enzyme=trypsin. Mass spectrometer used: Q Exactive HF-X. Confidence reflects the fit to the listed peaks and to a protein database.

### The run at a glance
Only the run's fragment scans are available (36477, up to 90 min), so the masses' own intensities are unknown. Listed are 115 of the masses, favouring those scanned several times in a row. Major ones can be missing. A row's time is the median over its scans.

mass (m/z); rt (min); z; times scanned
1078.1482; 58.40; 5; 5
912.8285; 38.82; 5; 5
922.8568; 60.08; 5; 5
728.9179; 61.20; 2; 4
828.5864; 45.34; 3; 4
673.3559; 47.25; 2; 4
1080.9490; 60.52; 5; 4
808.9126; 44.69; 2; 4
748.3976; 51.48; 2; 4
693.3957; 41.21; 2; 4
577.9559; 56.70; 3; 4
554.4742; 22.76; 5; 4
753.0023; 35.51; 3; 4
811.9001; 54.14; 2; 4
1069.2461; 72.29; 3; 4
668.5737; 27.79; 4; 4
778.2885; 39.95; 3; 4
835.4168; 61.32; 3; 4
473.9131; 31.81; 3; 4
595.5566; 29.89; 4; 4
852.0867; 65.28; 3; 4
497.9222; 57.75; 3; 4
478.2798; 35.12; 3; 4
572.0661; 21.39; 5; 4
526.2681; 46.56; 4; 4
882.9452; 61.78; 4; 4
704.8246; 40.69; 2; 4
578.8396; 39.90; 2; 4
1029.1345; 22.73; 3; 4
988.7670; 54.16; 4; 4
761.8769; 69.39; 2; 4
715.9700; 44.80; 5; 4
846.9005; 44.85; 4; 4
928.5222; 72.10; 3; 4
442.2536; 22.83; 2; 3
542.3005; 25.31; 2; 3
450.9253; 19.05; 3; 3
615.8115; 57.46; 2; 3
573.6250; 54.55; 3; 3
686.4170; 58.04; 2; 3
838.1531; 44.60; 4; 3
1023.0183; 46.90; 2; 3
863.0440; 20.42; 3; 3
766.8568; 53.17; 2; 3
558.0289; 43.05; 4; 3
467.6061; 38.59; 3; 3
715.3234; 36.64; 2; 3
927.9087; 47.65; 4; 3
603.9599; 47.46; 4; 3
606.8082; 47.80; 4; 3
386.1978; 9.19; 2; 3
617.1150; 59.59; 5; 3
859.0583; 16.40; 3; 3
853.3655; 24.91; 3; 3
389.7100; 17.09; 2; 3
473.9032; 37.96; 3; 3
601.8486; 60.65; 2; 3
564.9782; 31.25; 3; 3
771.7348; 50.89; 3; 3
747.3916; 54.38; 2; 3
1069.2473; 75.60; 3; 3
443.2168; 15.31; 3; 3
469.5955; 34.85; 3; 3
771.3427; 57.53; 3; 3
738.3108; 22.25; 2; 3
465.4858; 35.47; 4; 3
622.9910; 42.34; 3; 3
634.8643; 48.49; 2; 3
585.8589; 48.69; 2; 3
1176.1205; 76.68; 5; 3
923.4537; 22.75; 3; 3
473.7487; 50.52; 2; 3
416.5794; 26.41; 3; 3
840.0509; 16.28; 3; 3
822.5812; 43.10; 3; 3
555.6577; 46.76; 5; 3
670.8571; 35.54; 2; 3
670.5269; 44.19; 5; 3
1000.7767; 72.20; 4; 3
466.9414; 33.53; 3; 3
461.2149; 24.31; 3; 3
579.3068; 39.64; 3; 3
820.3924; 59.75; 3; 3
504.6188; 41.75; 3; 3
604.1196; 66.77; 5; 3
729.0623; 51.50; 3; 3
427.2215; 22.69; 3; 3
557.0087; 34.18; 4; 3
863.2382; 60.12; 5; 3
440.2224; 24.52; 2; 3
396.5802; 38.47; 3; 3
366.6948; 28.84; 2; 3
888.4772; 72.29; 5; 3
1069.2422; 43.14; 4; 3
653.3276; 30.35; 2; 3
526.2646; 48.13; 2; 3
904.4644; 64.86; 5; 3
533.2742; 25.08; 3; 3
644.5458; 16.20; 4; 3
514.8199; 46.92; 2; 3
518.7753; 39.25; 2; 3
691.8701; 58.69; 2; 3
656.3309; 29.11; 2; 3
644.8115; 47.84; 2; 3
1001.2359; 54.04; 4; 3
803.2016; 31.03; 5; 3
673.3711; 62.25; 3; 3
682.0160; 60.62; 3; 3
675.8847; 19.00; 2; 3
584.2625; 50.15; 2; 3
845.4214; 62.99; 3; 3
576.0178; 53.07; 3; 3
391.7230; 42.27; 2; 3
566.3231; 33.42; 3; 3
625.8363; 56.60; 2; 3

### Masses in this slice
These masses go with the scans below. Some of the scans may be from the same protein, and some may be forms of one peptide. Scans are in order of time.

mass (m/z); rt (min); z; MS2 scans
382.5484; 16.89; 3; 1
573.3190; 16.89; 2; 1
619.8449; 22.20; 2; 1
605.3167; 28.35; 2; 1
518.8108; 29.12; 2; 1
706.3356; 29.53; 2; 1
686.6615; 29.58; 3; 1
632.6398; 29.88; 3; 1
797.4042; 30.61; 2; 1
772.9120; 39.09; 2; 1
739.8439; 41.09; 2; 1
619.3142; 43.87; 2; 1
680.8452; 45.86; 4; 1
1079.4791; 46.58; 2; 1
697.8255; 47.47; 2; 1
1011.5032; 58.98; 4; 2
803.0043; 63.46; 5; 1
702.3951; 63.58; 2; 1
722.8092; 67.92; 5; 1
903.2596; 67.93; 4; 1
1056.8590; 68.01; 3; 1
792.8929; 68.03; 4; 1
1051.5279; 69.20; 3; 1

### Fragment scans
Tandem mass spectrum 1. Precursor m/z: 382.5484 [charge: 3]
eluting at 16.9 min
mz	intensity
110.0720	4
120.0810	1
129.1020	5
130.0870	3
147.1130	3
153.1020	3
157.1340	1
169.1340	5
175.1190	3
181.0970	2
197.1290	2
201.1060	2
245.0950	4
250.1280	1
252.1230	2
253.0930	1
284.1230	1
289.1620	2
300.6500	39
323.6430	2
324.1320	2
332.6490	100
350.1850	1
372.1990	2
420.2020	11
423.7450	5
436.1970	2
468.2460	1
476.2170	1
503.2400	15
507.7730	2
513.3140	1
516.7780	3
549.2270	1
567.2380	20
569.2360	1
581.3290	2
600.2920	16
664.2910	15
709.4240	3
Top candidate: IADHKLSSFK (prob. 90%)
Assignments: y1 at 147.11; y4 at 468.25; y5 at 581.33; y6 at 709.42; y7++ at 423.75; y9++ at 516.78; y1-H2O at 129.10; y1-NH3 at 130.09; y9-H2O++ at 507.77; a2 at 157.13; imm. H at 110.07; imm. F at 120.08

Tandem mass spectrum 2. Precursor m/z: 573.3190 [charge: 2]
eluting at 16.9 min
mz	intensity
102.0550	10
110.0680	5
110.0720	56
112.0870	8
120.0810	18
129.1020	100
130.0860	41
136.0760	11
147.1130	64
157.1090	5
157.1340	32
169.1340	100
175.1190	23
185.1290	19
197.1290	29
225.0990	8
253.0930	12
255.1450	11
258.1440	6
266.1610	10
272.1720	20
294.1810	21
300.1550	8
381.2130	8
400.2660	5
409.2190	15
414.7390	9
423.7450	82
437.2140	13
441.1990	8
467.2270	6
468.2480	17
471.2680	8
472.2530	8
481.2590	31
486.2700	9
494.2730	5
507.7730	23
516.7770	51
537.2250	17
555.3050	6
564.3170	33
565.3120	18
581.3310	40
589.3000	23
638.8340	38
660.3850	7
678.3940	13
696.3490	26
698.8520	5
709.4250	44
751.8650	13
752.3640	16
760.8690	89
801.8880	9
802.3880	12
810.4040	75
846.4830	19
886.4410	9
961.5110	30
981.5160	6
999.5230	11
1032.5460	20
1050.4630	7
Same neutral mass as scan 1, at another charge and at about the same time. The peaks in common include that scan's y1, y4, y5, y6, y7++ and y9++.
Top candidate: IADHKLSSFK (prob. 99%)
Assignments: y1 at 147.11; y2 at 294.18; y3 at 381.21; y4 at 468.25; y5 at 581.33; y6 at 709.43; y7 at 846.48; y7++ at 423.75; y8 at 961.51; y8++ at 481.26; y9 at 1032.55; y9++ at 516.78; b2 at 185.13; b3 at 300.16; b4 at 437.21; b5 at 565.31; b6 at 678.39; b9 at 999.52; y1-H2O at 129.10; y1-NH3 at 130.09; y7-H2O++ at 414.74; y8-H2O++ at 472.25; y9-H2O++ at 507.77; b6-H2O at 660.39; b9-H2O at 981.52; a2 at 157.13; a4 at 409.22; parent-H2O++ at 564.32; internal DH-CO at 225.10; internal DH at 253.09; internal HK at 266.16; internal DHKL at 494.27; imm. H at 110.07; imm. F at 120.08

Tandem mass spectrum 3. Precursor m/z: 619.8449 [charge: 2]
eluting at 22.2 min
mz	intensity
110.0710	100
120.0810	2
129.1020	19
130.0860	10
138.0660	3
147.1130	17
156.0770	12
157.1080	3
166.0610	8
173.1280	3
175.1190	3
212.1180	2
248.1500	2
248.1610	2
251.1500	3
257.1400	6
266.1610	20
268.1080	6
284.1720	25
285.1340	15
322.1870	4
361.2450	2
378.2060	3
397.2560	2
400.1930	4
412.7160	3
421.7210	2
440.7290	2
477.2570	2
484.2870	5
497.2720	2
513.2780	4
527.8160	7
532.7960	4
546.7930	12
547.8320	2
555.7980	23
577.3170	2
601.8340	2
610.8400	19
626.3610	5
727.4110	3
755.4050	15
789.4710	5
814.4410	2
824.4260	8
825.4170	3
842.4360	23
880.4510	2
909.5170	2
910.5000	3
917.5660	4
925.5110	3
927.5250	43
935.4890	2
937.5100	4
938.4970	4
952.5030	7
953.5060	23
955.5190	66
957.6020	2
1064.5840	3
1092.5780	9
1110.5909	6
Top candidate: RNELLESLHK (prob. 99%)
Assignments: y1 at 147.11; y2 at 284.17; y3 at 397.26; y4 at 484.29; b3 at 400.19; b4 at 513.28; b5 at 626.36; b6 at 755.41; b6++ at 378.21; b7 at 842.44; b7++ at 421.72; b8 at 955.52; b9 at 1092.58; b9++ at 546.79; y1-H2O at 129.10; y1-NH3 at 130.09; y2-H2O at 266.16; b7-H2O at 824.43; b7-NH3 at 825.42; b7-H2O++ at 412.72; b8-H2O at 937.51; b8-NH3 at 938.50; a6 at 727.41; a7 at 814.44; a8 at 927.53; a9 at 1064.58; parent-H2O++ at 610.84; internal LH at 251.15; imm. H at 110.07

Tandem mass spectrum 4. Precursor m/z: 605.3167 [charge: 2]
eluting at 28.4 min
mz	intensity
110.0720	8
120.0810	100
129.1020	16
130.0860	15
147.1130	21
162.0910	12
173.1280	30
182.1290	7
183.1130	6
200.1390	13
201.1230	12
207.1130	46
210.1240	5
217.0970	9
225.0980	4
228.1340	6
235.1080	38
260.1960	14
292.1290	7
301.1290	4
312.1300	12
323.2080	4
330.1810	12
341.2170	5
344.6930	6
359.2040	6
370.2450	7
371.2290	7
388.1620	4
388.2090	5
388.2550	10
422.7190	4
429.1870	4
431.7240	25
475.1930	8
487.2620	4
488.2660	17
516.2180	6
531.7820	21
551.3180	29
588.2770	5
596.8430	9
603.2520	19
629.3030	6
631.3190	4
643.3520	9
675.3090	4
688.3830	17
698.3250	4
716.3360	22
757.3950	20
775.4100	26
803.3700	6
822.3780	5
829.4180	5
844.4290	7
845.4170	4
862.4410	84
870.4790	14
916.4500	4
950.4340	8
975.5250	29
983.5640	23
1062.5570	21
Top candidate: FSISSHYQLK (prob. 99%)
Assignments: y1 at 147.11; y2 at 260.20; y3 at 388.26; y4 at 551.32; y5 at 688.38; y5++ at 344.69; y6 at 775.41; y6++ at 388.21; y7 at 862.44; y7++ at 431.72; y8 at 975.53; y8++ at 488.27; y9 at 1062.56; y9++ at 531.78; b2 at 235.11; b7 at 822.38; b8 at 950.43; y1-H2O at 129.10; y1-NH3 at 130.09; y3-H2O at 370.25; y3-NH3 at 371.23; y6-H2O at 757.40; y7-H2O at 844.43; y7-NH3 at 845.42; y7-H2O++ at 422.72; b2-H2O at 217.10; b3-H2O at 330.18; a2 at 207.11; internal SI-CO at 173.13; internal SI-H2O at 183.11; internal SI at 201.12; internal SH at 225.10; internal YQ at 292.13; internal HY at 301.13; internal SSH at 312.13; internal SHY at 388.16; internal HYQ at 429.19; internal SSHY at 475.19; internal SHYQ at 516.22; imm. H at 110.07; imm. F at 120.08
Probable second peptide in the scan: QVLLNGVQPSR [z=2] - b2 at 228.13; b3 at 341.22; y3 at 359.20; y4 at 487.26; y6 at 643.35; y8 at 870.48; y9 at 983.56

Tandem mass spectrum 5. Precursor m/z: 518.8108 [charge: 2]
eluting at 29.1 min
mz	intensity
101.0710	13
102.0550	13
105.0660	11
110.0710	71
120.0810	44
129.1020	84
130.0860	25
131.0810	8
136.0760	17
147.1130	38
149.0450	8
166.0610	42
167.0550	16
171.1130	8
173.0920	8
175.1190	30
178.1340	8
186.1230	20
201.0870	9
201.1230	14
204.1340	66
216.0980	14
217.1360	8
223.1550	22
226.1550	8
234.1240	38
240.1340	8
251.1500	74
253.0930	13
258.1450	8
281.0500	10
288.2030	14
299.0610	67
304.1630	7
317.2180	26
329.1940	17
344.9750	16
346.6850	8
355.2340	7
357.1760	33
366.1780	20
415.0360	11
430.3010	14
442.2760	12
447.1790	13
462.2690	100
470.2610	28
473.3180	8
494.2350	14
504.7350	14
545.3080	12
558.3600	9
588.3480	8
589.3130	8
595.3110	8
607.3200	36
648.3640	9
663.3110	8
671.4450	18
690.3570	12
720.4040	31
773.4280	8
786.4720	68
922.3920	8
Top candidate: LHDLQLLGK (prob. 99%)
Assignments: y1 at 147.11; y2 at 204.13; y3 at 317.22; y4 at 430.30; y5 at 558.36; y6 at 671.45; y7 at 786.47; y8++ at 462.27; b2 at 251.15; b3 at 366.18; b4++ at 240.13; b5 at 607.32; b5++ at 304.16; b6 at 720.40; y1-H2O at 129.10; y1-NH3 at 130.09; y2-H2O at 186.12; b5-H2O at 589.31; a2 at 223.16; internal LG at 171.11; internal HD at 253.09; internal LQL at 355.23; internal DLQ at 357.18; internal DLQL at 470.26; internal HDLQ at 494.24; imm. Q at 101.07; imm. H at 110.07

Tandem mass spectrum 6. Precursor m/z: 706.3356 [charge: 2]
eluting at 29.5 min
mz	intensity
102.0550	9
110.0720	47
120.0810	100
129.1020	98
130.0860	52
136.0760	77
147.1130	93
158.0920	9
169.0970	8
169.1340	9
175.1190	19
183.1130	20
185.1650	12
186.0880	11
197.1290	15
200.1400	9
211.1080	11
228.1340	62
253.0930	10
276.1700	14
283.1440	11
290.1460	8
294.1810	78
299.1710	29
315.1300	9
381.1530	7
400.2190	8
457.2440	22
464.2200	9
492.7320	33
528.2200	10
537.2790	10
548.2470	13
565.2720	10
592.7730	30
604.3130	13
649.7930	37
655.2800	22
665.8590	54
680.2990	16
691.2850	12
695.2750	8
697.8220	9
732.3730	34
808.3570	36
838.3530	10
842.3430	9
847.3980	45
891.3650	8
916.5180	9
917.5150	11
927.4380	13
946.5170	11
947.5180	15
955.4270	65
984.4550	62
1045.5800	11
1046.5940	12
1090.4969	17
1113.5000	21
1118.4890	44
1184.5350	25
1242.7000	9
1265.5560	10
Top candidate: LNAEHDGAFYFK (prob. 99%)
Assignments: y1 at 147.11; y2 at 294.18; y3 at 457.24; y4 at 604.31; y6 at 732.37; y7 at 847.40; y8 at 984.46; y8++ at 492.73; y9 at 1113.50; y10 at 1184.54; y10++ at 592.77; y11++ at 649.79; b2 at 228.13; b3 at 299.17; b5 at 565.27; b6 at 680.30; b8 at 808.36; b9 at 955.43; b10 at 1118.49; b11 at 1265.56; y1-H2O at 129.10; y1-NH3 at 130.09; y2-H2O at 276.17; b2-NH3 at 211.11; b5-NH3 at 548.25; a2 at 200.14; a5 at 537.28; a10 at 1090.50; parent-NH3++ at 697.82; internal NA-CO at 158.09; internal NA at 186.09; internal HD at 253.09; internal NAE at 315.13; internal HDGA at 381.15; imm. E at 102.06; imm. H at 110.07; imm. F at 120.08; imm. Y at 136.08

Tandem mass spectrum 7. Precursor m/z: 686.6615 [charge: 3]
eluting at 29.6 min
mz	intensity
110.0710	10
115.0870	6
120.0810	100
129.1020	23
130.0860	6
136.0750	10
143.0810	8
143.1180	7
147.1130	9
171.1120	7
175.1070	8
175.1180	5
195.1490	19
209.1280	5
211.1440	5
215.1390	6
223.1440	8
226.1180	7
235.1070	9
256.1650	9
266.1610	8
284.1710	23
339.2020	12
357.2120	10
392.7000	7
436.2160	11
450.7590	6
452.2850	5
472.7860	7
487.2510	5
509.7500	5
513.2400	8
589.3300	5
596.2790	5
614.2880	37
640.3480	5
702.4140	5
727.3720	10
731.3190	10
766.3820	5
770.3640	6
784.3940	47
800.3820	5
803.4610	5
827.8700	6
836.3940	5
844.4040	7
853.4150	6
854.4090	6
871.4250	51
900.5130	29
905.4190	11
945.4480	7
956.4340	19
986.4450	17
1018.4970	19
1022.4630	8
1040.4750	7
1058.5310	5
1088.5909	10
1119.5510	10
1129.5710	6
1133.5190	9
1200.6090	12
Top candidate: K(hex)IFTSDADFSGITNDHK (prob. 80%); alternatively another sequence or form (prob. 20%)
Assignments: y1 at 147.11; y2 at 284.17; y4 at 513.24; y5 at 614.29; y6 at 727.37; y7 at 784.39; y7++ at 392.70; y8 at 871.43; y8++ at 436.22; y9 at 1018.50; y9++ at 509.75; y10 at 1133.52; y15++ at 827.87; b6 at 854.41; b8 at 1040.48; b16++ at 956.43; y1-H2O at 129.10; y1-NH3 at 130.09; y2-H2O at 266.16; y5-H2O at 596.28; y7-H2O at 766.38; y8-H2O at 853.42; b6-H2O at 836.39; b8-H2O at 1022.46; internal GI-CO at 143.12; internal GI at 171.11; internal IT at 215.14; internal FS at 235.11; imm. H at 110.07; imm. F at 120.08

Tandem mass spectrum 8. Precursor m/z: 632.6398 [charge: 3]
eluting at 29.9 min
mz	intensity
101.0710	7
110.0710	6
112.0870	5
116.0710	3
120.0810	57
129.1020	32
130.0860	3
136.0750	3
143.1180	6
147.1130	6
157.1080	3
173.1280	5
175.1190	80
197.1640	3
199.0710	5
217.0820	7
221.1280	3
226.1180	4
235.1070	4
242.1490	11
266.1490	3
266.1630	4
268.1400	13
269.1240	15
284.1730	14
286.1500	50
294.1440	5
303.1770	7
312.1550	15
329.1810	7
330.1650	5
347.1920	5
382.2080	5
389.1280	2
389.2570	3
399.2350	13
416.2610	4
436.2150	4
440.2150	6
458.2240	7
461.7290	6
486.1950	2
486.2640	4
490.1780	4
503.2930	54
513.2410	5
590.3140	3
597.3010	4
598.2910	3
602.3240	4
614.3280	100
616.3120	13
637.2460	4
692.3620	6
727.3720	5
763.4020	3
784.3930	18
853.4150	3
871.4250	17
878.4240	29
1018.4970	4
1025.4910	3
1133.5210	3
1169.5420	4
Top candidate: KIFTSDADFSGITNDHK (prob. 99%)
Assignments: y1 at 147.11; y2 at 284.17; y4 at 513.24; y6 at 727.37; y7 at 784.39; y8 at 871.43; y8++ at 436.22; y9 at 1018.50; y10 at 1133.52; b3 at 389.26; b6 at 692.36; b7 at 763.40; b7++ at 382.21; b8 at 878.42; b9 at 1025.49; b11 at 1169.54; y1-H2O at 129.10; y1-NH3 at 130.09; y2-H2O at 266.16; y8-H2O at 853.42; internal ITN at 329.18; internal SDAD at 389.13; imm. H at 110.07; imm. F at 120.08

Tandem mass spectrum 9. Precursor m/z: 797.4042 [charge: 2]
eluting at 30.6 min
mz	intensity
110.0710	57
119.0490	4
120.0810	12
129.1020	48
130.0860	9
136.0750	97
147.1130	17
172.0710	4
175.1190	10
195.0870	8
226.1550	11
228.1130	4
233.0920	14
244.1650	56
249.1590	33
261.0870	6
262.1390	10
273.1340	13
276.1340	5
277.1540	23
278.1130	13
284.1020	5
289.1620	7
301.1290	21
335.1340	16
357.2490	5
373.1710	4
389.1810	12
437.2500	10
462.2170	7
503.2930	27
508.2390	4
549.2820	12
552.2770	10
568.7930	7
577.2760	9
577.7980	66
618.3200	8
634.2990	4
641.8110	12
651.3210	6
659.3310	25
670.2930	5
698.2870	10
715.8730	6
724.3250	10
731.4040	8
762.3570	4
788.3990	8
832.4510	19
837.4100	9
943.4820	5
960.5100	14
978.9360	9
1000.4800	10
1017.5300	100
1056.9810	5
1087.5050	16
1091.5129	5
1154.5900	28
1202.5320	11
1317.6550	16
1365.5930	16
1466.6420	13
Top candidate: YLYHGQTLDTLGGR (prob. 99%)
Assignments: y1 at 175.12; y3 at 289.16; y5 at 503.29; y6 at 618.32; y7 at 731.40; y8 at 832.45; y9 at 960.51; y10 at 1017.53; y11 at 1154.59; y11++ at 577.80; y12 at 1317.66; y12++ at 659.33; y13++ at 715.87; b2 at 277.15; b4 at 577.28; b5 at 634.30; b6 at 762.36; b9 at 1091.51; y9-NH3 at 943.48; y11-H2O++ at 568.79; a2 at 249.16; a4 at 549.28; parent-H2O++ at 788.40; internal HG at 195.09; internal YH-CO at 273.13; internal YH at 301.13; imm. H at 110.07; imm. Y at 136.08
Probable second peptide in the scan: KTYDSYLGDDYVR [z=2] - y3 at 437.25; b4 at 508.24; y4 at 552.28; y6 at 724.33; y7 at 837.41; y9 at 1087.51; y10 at 1202.53; y11 at 1365.59; y12 at 1466.64

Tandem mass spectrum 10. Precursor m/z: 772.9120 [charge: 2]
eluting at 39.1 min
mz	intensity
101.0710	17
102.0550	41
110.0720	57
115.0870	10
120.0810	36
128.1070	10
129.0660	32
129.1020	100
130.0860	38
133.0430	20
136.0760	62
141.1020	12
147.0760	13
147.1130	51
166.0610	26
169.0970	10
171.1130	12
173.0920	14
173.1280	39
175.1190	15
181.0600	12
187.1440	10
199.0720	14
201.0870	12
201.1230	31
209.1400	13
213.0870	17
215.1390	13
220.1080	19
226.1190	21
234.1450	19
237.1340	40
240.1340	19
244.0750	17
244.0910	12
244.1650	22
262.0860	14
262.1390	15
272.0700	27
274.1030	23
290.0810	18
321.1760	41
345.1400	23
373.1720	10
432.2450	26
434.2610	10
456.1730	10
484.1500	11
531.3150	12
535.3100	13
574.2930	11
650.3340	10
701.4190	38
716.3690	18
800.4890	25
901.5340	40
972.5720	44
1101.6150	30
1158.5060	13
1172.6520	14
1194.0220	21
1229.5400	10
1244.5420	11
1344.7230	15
Top candidate: VTGDAEATVGLVAVDK (prob. 99%)
Assignments: y1 at 147.11; y2 at 262.14; y4 at 432.25; y5 at 531.32; y7 at 701.42; y8 at 800.49; y9 at 901.53; y10 at 972.57; y11 at 1101.62; y12 at 1172.65; b2 at 201.12; b4 at 373.17; y1-H2O at 129.10; y1-NH3 at 130.09; b3-H2O at 240.13; a2 at 173.13; internal GDA at 244.09; internal TGD at 274.10; internal TGDA at 345.14; imm. E at 102.06

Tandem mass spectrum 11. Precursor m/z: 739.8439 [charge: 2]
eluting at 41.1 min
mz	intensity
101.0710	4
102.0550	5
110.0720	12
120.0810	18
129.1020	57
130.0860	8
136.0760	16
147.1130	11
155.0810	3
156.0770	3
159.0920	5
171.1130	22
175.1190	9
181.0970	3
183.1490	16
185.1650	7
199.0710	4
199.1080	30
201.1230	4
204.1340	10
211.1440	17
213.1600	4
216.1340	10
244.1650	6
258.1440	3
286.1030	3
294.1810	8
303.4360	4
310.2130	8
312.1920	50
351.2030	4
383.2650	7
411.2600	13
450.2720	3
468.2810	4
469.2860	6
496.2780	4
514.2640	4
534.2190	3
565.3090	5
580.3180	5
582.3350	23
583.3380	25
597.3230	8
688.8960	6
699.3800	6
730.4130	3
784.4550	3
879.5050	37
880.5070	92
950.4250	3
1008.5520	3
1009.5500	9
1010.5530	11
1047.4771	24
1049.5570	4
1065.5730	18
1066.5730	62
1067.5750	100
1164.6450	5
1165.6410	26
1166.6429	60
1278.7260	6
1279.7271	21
Top candidate: (ac)-SSSKPSFSDYFGK (prob. 90%)
Assignments: y1 at 147.11; y2 at 204.13; y3 at 351.20; y4 at 514.26; y8 at 950.43; y9 at 1047.48; y1-H2O at 129.10; y1-NH3 at 130.09; b2-H2O at 199.07; b3-H2O at 286.10; a1 at 102.06; imm. F at 120.08; imm. Y at 136.08

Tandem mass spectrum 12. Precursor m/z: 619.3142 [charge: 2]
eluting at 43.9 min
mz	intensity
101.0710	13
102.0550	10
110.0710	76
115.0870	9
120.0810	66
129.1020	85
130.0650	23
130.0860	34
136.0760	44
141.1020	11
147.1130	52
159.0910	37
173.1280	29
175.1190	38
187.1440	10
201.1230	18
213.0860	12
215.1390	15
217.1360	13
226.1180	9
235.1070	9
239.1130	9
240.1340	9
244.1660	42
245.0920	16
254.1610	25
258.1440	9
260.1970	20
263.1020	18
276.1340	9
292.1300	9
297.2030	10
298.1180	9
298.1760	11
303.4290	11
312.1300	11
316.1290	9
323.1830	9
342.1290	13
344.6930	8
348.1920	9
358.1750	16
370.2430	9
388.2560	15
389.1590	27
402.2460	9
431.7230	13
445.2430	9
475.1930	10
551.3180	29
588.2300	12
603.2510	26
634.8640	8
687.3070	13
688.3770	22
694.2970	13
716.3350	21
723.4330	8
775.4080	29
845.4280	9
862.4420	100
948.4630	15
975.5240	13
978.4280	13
Compared with scan 4, the neutral mass is about 28.00 Da heavier. Recurring here: that scan's y3, y4, y5, y5++, y6, y7, y7++ and y8. Moved by the same mass: scan 4's b2 to 263.10, b8 to 978.43.
Top candidate: (fo)-FSISSHYQLK (prob. 50%); alternatively FS(fo)ISSHYQLK (prob. 35%)
The site of the modification is ambiguous.
Assignments, taking the likeliest candidate: y1 at 147.11; y2 at 260.20; y3 at 388.26; y4 at 551.32; y5 at 688.38; y5++ at 344.69; y6 at 775.41; y7 at 862.44; y7++ at 431.72; y8 at 975.52; b2 at 263.10; b6 at 687.31; b8 at 978.43; y1-H2O at 129.10; y1-NH3 at 130.09; y3-H2O at 370.24; b2-H2O at 245.09; b3-H2O at 358.18; a2 at 235.11; a3 at 348.19; internal SI-CO at 173.13; internal SI at 201.12; internal YQ at 292.13; internal SSH at 312.13; internal SSHY at 475.19; imm. Q at 101.07; imm. H at 110.07; imm. F at 120.08; imm. Y at 136.08

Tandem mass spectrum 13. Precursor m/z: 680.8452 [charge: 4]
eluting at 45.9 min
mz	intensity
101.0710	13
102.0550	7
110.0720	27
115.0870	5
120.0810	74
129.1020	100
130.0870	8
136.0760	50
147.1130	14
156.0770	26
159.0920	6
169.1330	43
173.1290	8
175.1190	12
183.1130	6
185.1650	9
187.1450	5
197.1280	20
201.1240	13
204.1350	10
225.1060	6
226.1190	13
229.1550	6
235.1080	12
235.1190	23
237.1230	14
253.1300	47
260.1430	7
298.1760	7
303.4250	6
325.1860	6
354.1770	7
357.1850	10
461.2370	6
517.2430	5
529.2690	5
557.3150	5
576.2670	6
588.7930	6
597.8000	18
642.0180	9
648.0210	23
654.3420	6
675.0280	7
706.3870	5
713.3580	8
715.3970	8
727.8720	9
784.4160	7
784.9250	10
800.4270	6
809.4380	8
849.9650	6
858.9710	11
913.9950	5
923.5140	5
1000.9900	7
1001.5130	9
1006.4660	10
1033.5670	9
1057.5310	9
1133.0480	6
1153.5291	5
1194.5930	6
Top candidate: KMPVTYDNGFLFIHTDKPVYTPH (prob. 99%)
Assignments: y1 at 156.08; y2 at 253.13; y3 at 354.18; y4 at 517.24; y6 at 713.36; y6++ at 357.19; y9 at 1057.53; y9++ at 529.27; y10 at 1194.59; y10++ at 597.80; y11++ at 654.34; y12++ at 727.87; y13++ at 784.42; y17++ at 1000.99; y19++ at 1133.05; b2 at 260.14; b5 at 557.32; b9 at 1006.47; b10 at 1153.53; y2-H2O at 235.12; y10-H2O++ at 588.79; internal PV-CO at 169.13; internal VT-CO at 173.13; internal VT-H2O at 183.11; internal PV at 197.13; internal VT at 201.12; internal PVT at 298.18; internal PVTY at 461.24; internal PVTYD at 576.27; imm. H at 110.07; imm. F at 120.08; imm. Y at 136.08

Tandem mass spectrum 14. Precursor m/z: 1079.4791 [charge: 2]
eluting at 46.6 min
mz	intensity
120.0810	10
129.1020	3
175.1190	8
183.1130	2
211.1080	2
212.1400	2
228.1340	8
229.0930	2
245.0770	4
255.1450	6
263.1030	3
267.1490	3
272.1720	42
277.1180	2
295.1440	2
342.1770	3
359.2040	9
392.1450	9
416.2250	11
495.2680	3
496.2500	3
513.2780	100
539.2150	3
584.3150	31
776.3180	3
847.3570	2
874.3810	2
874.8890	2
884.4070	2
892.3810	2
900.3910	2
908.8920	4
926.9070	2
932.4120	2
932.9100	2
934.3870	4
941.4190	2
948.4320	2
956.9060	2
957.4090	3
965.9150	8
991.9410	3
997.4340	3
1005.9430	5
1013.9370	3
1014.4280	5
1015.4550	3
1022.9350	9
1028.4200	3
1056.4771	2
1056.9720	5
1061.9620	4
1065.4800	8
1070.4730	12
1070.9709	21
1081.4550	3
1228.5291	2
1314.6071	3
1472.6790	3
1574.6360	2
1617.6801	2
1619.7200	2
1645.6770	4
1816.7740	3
Top candidate: TPSGSEASSNPSEPTDTPGSPR (prob. 50%); alternatively another sequence or form (prob. 50%)
Assignments: y1 at 175.12; y2 at 272.17; y3 at 359.20; y4 at 416.23; y5 at 513.28; b17 at 1645.68; y2-NH3 at 255.15; y3-NH3 at 342.18; y5-H2O at 495.27; y5-NH3 at 496.25; a17 at 1617.68; parent-H2O++ at 1070.47; parent-NH3++ at 1070.97

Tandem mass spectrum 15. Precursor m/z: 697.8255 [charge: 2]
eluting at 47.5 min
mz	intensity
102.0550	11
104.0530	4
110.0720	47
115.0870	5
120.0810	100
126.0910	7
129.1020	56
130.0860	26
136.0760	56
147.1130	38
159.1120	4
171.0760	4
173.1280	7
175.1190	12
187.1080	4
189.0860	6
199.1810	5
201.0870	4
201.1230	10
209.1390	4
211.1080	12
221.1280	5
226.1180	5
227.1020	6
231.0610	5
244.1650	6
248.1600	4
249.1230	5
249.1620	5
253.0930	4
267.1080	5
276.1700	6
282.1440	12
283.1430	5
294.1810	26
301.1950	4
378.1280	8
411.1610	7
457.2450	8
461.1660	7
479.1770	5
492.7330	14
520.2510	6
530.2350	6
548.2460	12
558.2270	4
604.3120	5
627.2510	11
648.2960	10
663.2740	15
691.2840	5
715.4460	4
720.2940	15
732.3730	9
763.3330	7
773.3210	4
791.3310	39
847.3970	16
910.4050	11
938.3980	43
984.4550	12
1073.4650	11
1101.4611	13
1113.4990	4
Compared with scan 6, this peptide measures about 17.02 Da lighter. Shared peaks include scan 6's y2, y3, y4, y6, y7, y8, y8++ and y9. Shifted by that mass: scan 6's b2 to 211.11, b3 to 282.14, b5 to 548.25, b6 to 663.27, b8 to 791.33.
Top candidate: LN(-nh3)AEHDGAFYFK (prob. 75%); alternatively another sequence or form (prob. 25%)
Assignments: y1 at 147.11; y2 at 294.18; y3 at 457.25; y4 at 604.31; y6 at 732.37; y7 at 847.40; y8 at 984.46; y8++ at 492.73; y9 at 1113.50; b2 at 211.11; b3 at 282.14; b5 at 548.25; b6 at 663.27; b7 at 720.29; b8 at 791.33; b9 at 938.40; b10 at 1101.46; y1-H2O at 129.10; y1-NH3 at 130.09; y2-H2O at 276.17; b5-H2O at 530.24; b8-H2O at 773.32; a5 at 520.25; a8 at 763.33; a9 at 910.41; a10 at 1073.47; internal AE at 201.09; internal HD at 253.09; internal EH at 267.11; imm. E at 102.06; imm. H at 110.07; imm. F at 120.08; imm. Y at 136.08

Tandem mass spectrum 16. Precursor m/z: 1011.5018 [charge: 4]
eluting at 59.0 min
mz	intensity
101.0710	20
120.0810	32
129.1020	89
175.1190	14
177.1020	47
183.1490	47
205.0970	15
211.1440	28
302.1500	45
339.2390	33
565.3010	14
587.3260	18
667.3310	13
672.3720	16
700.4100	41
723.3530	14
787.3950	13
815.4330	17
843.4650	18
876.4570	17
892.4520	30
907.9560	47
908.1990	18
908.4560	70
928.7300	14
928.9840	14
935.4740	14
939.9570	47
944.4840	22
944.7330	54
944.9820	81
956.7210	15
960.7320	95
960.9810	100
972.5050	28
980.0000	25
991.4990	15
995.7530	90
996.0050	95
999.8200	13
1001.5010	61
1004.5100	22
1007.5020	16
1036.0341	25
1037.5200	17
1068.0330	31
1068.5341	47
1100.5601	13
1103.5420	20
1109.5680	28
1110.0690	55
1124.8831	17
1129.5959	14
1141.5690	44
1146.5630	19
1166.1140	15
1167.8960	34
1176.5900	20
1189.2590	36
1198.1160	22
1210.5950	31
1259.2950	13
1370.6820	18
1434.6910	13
Top candidate: GFPIKEDFLEQSEQLFGAKPM(ox)SLTGM(ox)KGEDLANINR (prob. 99%)
Assignments: y1 at 175.12; y5 at 587.33; y6 at 700.41; y7 at 815.43; y8 at 944.48; y9 at 1001.50; y10 at 1129.60; y10++ at 565.30; y12++ at 667.33; y13 at 1434.69; y17++ at 939.96; y20++ at 1068.03; y21++ at 1141.57; y22++ at 1198.12; b2 at 205.10; b3 at 302.15; b6 at 672.37; b7 at 787.40; b10 at 1176.59; y17-CH4SO++ at 907.96; y20-CH4SO++ at 1036.03; y21-CH4SO++ at 1109.57; y22-CH4SO++ at 1166.11; a2 at 177.10; internal PIK at 339.24; imm. Q at 101.07; imm. F at 120.08; y17-CH4SO++ isotope at 908.46; y20++ isotope at 1068.53; y21-CH4SO++ isotope at 1110.07

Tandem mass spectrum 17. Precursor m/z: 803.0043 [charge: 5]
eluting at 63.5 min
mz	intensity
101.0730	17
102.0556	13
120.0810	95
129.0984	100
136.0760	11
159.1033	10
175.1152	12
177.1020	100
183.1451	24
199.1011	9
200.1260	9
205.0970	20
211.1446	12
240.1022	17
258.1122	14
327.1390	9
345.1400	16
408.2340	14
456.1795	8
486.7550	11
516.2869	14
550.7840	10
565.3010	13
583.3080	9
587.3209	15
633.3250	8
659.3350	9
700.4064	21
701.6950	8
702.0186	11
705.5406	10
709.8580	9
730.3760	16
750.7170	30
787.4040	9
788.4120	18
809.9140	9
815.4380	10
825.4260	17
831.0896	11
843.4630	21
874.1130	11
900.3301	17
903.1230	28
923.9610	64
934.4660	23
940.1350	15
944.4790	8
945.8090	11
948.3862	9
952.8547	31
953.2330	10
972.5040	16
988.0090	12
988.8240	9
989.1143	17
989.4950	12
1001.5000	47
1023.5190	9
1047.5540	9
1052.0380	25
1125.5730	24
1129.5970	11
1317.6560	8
Relative to scan 16, the neutral mass is about 31.99 Da lighter. Shared peaks include scan 16's b7, y5, y6, y7, y8, y9, y10 and y10++. Shifted by that mass, divided by the ion's charge: scan 16's y17++ to 923.96, y20++ to 1052.04, y21++ to 1125.57.
Top candidate: GFPIKEDFLEQSEQLFGAKPMSLTGMKGEDLANINR (prob. 99%)
Assignments: y4 at 516.29; y5 at 587.32; y6 at 700.41; y7 at 815.44; y8 at 944.48; y9 at 1001.50; y10 at 1129.60; y10++ at 565.30; y12 at 1317.66; y12++ at 659.34; y13++ at 709.86; y15++ at 809.91; y17++ at 923.96; y18++ at 988.01; y19++ at 1023.52; y20++ at 1052.04; y20+++ at 701.70; y21++ at 1125.57; y21+++ at 750.72; y22+++ at 788.41; y24+++ at 874.11; y25+++ at 903.12; y26+++ at 945.81; y27+++ at 988.82; b2 at 205.10; b7 at 787.40; b8 at 934.47; b9 at 1047.55; a2 at 177.10; internal PI at 211.14; internal EQS at 345.14; internal PIKED at 583.31; internal PIKEDF at 730.38; imm. E at 102.06; imm. F at 120.08

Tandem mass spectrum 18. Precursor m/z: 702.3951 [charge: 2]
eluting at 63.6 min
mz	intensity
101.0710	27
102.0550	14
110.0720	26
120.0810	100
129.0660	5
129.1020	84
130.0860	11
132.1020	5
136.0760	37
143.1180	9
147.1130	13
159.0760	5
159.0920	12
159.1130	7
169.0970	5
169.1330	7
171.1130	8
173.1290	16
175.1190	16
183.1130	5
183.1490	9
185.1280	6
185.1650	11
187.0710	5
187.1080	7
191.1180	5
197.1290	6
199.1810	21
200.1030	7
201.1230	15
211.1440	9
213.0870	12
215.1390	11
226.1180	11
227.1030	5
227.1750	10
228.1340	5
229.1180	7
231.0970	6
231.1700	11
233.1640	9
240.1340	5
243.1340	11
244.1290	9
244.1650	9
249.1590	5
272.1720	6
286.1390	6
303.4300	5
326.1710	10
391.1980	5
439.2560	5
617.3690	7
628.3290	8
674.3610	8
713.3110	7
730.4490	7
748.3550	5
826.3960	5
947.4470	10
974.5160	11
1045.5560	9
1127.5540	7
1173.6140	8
Top candidate: LLDKFIEDAQVL (prob. 85%); alternatively another sequence or form (prob. 15%)
Assignments: y1 at 132.10; y2 at 231.17; b2 at 227.18; b5 at 617.37; b6 at 730.45; b8 at 974.52; b9 at 1045.56; b10 at 1173.61; b11-NH3++ at 628.33; a2 at 199.18; internal DKF at 391.20; imm. Q at 101.07; imm. E at 102.06; imm. F at 120.08

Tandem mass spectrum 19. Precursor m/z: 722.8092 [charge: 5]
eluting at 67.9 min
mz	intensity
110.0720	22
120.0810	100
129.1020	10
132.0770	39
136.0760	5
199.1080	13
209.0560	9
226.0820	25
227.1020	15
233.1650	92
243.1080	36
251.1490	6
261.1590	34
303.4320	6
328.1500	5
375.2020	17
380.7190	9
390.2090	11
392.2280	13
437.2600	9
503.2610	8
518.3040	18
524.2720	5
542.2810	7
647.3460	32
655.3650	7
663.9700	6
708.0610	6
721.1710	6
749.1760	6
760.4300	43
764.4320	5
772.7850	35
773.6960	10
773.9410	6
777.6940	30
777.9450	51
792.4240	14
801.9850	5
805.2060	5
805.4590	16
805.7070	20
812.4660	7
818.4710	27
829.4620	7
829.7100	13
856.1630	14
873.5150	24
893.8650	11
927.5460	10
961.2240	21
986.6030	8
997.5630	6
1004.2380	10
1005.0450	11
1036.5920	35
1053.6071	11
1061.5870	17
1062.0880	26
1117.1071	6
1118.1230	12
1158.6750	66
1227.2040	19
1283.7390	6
Top candidate: FLNQPETTLLHPIIQFDRSFLLLILEKNTR (prob. 99%)
Assignments: y3 at 390.21; y4 at 518.30; y5 at 647.35; y6 at 760.43; y6++ at 380.72; y7 at 873.52; y7++ at 437.26; y8 at 986.60; y13++ at 801.99; y17++ at 1053.61; y19++ at 1158.68; y19+++ at 772.79; y20++ at 1227.20; y20+++ at 818.47; y21++ at 1283.74; y21+++ at 856.16; y22+++ at 893.87; y23+++ at 927.55; y24+++ at 961.22; y25+++ at 1004.24; y26+++ at 1036.59; b2 at 261.16; b3 at 375.20; b4 at 503.26; a2 at 233.17; internal PE-CO at 199.11; internal PE at 227.10; internal NQ at 243.11; internal LH at 251.15; internal PET at 328.15; internal PETTL at 542.28; internal PETTLL at 655.37; imm. H at 110.07; imm. F at 120.08

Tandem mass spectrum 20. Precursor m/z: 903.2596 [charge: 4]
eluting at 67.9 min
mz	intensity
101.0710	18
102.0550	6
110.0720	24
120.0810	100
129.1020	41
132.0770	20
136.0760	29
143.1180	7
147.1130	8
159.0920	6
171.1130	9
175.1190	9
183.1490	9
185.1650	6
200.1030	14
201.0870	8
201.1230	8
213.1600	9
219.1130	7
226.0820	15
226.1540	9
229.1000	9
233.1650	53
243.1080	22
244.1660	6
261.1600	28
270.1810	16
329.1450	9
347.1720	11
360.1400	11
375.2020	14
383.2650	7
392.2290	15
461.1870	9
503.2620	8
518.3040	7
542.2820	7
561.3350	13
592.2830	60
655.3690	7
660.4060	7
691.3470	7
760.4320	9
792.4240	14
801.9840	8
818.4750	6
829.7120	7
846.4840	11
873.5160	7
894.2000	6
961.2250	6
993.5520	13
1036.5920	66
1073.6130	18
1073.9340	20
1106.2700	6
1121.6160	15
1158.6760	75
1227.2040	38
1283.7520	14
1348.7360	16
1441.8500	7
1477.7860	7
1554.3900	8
The same neutral mass as scan 19, at another charge and at about the same time. The peaks in common include that scan's y7, y13++, y19++, y20++, y20+++, y21++, y24+++ and y26+++.
Top candidate: FLNQPETTLLHPIIQFDRSFLLLILEKNTR (prob. 90%)
Assignments: y1 at 175.12; y4 at 518.30; y6 at 760.43; y7 at 873.52; y13++ at 801.98; y19++ at 1158.68; y20++ at 1227.20; y20+++ at 818.48; y21++ at 1283.75; y24+++ at 961.23; y26++ at 1554.39; y26+++ at 1036.59; b2 at 261.16; b3 at 375.20; b4 at 503.26; a2 at 233.17; internal NQ at 243.11; internal PETTL at 542.28; internal PETTLL at 655.37; imm. Q at 101.07; imm. E at 102.06; imm. H at 110.07; imm. F at 120.08

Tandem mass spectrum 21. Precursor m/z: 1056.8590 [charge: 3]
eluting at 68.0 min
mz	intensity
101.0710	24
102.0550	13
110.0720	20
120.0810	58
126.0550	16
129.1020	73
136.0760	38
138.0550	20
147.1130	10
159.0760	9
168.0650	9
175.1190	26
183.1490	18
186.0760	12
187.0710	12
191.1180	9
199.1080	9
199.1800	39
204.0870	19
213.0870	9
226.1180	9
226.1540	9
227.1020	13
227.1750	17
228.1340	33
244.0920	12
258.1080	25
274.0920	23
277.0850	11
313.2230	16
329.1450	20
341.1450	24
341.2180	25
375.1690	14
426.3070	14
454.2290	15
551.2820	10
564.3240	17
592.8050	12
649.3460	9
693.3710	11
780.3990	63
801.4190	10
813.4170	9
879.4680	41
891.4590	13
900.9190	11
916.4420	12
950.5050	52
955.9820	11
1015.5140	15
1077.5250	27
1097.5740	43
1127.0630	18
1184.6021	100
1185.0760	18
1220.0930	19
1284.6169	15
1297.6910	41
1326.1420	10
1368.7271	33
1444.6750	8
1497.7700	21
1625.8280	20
Top candidate: LLGGLM(ox)EADVNEEGVQEALSFAVSEFNKR (prob. 99%)
Assignments: y1 at 175.12; y4 at 564.32; y5 at 693.37; y6 at 780.40; y7 at 879.47; y8 at 950.51; y9 at 1097.57; y10 at 1184.60; y10++ at 592.81; y11 at 1297.69; y11++ at 649.35; y12 at 1368.73; y13 at 1497.77; y14 at 1625.83; y14++ at 813.42; y16++ at 891.46; y17++ at 955.98; y19++ at 1077.53; y20++ at 1127.06; y22++ at 1220.09; y23++ at 1284.62; b2 at 227.18; b4 at 341.22; b8 at 801.42; b9 at 916.44; b10 at 1015.51; b14 at 1444.68; a2 at 199.18; a4 at 313.22; internal AD-CO at 159.08; internal AD at 187.07; internal VQ at 228.13; internal NE at 244.09; internal QE at 258.11; internal M(ox)E at 277.09; internal DVN at 329.15; internal GGLM(ox) at 375.17; imm. Q at 101.07; imm. E at 102.06; imm. F at 120.08

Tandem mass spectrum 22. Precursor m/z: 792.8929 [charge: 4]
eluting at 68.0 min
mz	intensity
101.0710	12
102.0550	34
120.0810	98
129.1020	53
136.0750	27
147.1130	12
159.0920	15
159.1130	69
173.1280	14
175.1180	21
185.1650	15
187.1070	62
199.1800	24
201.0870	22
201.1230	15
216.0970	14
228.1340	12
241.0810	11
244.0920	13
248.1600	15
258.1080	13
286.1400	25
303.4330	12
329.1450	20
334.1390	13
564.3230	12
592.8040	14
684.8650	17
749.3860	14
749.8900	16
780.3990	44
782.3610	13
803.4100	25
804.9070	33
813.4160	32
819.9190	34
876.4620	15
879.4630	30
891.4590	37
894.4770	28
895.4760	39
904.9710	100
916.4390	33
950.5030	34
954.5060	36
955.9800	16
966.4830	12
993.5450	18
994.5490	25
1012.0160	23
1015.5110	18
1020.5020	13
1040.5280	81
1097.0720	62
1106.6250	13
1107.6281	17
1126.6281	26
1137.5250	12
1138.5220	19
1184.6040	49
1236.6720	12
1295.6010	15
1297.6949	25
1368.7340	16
Same neutral mass as scan 21, at another charge and at about the same time. The peaks in common include that scan's y8, y10, y10++, y11, y12, y14++, y16++ and y17++.
Top candidate: LLGGLM(ox)EADVNEEGVQEALSFAVSEFNKR (prob. 99%)
Assignments: y1 at 175.12; y4 at 564.32; y6 at 780.40; y7 at 879.46; y8 at 950.50; y10 at 1184.60; y10++ at 592.80; y11 at 1297.69; y12 at 1368.73; y12++ at 684.87; y13++ at 749.39; y14++ at 813.42; y16++ at 891.46; y17++ at 955.98; y18++ at 1020.50; b9 at 916.44; b10 at 1015.51; y14-NH3++ at 804.91; a2 at 199.18; internal LGG at 228.13; internal ADV at 286.14; internal DVN at 329.15; imm. Q at 101.07; imm. E at 102.06; imm. F at 120.08; y13++ isotope at 749.89

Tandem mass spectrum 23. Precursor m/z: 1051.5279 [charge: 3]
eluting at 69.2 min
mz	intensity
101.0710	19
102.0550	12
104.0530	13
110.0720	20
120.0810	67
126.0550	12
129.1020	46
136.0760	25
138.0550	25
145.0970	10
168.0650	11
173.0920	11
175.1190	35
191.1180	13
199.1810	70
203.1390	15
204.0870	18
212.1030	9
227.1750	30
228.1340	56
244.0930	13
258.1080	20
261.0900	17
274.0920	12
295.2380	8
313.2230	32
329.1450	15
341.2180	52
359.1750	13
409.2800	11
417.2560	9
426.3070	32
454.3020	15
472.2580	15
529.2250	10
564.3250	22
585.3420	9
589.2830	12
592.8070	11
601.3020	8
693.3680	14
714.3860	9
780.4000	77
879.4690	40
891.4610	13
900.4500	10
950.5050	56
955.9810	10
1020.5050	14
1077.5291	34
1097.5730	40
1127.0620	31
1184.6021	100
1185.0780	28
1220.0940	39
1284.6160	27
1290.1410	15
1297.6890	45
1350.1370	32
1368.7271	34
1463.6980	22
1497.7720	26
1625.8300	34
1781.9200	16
Against scan 22, the neutral mass is about 15.98 Da lighter. The peaks in common include that scan's y8, y10, y10++, y11, y12, y16++, y17++ and y18++. Shifted by that mass: that scan's b9 to 900.45.
Top candidate: LLGGLMEADVNEEGVQEALSFAVSEFNKR (prob. 99%)
Assignments: y1 at 175.12; y3 at 417.26; y4 at 564.33; y5 at 693.37; y6 at 780.40; y7 at 879.47; y8 at 950.51; y9 at 1097.57; y10 at 1184.60; y10++ at 592.81; y11 at 1297.69; y12 at 1368.73; y13 at 1497.77; y14 at 1625.83; y16 at 1781.92; y16++ at 891.46; y17++ at 955.98; y18++ at 1020.51; y19++ at 1077.53; y20++ at 1127.06; y22++ at 1220.09; y23++ at 1284.62; y24++ at 1350.14; y27++ at 1463.70; b2 at 227.18; b4 at 341.22; b5 at 454.30; b6 at 585.34; b7 at 714.39; b9 at 900.45; a2 at 199.18; a4 at 313.22; a5 at 426.31; internal VQ at 228.13; internal NE at 244.09; internal QE at 258.11; internal ME at 261.09; internal DVN at 329.15; internal GGLM at 359.18; imm. Q at 101.07; imm. E at 102.06; imm. M at 104.05; imm. F at 120.08

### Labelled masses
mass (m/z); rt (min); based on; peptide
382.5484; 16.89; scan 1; IADHKLSSFK
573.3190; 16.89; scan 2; IADHKLSSFK
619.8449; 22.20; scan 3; RNELLESLHK
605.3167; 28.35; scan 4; FSISSHYQLK
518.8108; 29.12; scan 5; LHDLQLLGK
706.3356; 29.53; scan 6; LNAEHDGAFYFK
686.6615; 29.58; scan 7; K(hex)IFTSDADFSGITNDHK (uncertain)
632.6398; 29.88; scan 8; KIFTSDADFSGITNDHK
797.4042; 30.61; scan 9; YLYHGQTLDTLGGR
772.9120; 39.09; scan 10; VTGDAEATVGLVAVDK
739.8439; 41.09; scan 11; (ac)-SSSKPSFSDYFGK
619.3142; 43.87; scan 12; (fo)-FSISSHYQLK (site uncertain)
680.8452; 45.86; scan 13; KMPVTYDNGFLFIHTDKPVYTPH
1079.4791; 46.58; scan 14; TPSGSEASSNPSEPTDTPGSPR (uncertain)
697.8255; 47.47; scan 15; LN(-nh3)AEHDGAFYFK (uncertain)
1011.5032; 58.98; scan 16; GFPIKEDFLEQSEQLFGAKPM(ox)SLTGM(ox)KGEDLANINR
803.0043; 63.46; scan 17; GFPIKEDFLEQSEQLFGAKPMSLTGMKGEDLANINR
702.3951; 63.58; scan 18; LLDKFIEDAQVL
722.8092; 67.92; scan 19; FLNQPETTLLHPIIQFDRSFLLLILEKNTR
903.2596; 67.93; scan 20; FLNQPETTLLHPIIQFDRSFLLLILEKNTR
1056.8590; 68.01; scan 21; LLGGLM(ox)EADVNEEGVQEALSFAVSEFNKR
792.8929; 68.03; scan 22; LLGGLM(ox)EADVNEEGVQEALSFAVSEFNKR
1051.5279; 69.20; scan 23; LLGGLMEADVNEEGVQEALSFAVSEFNKR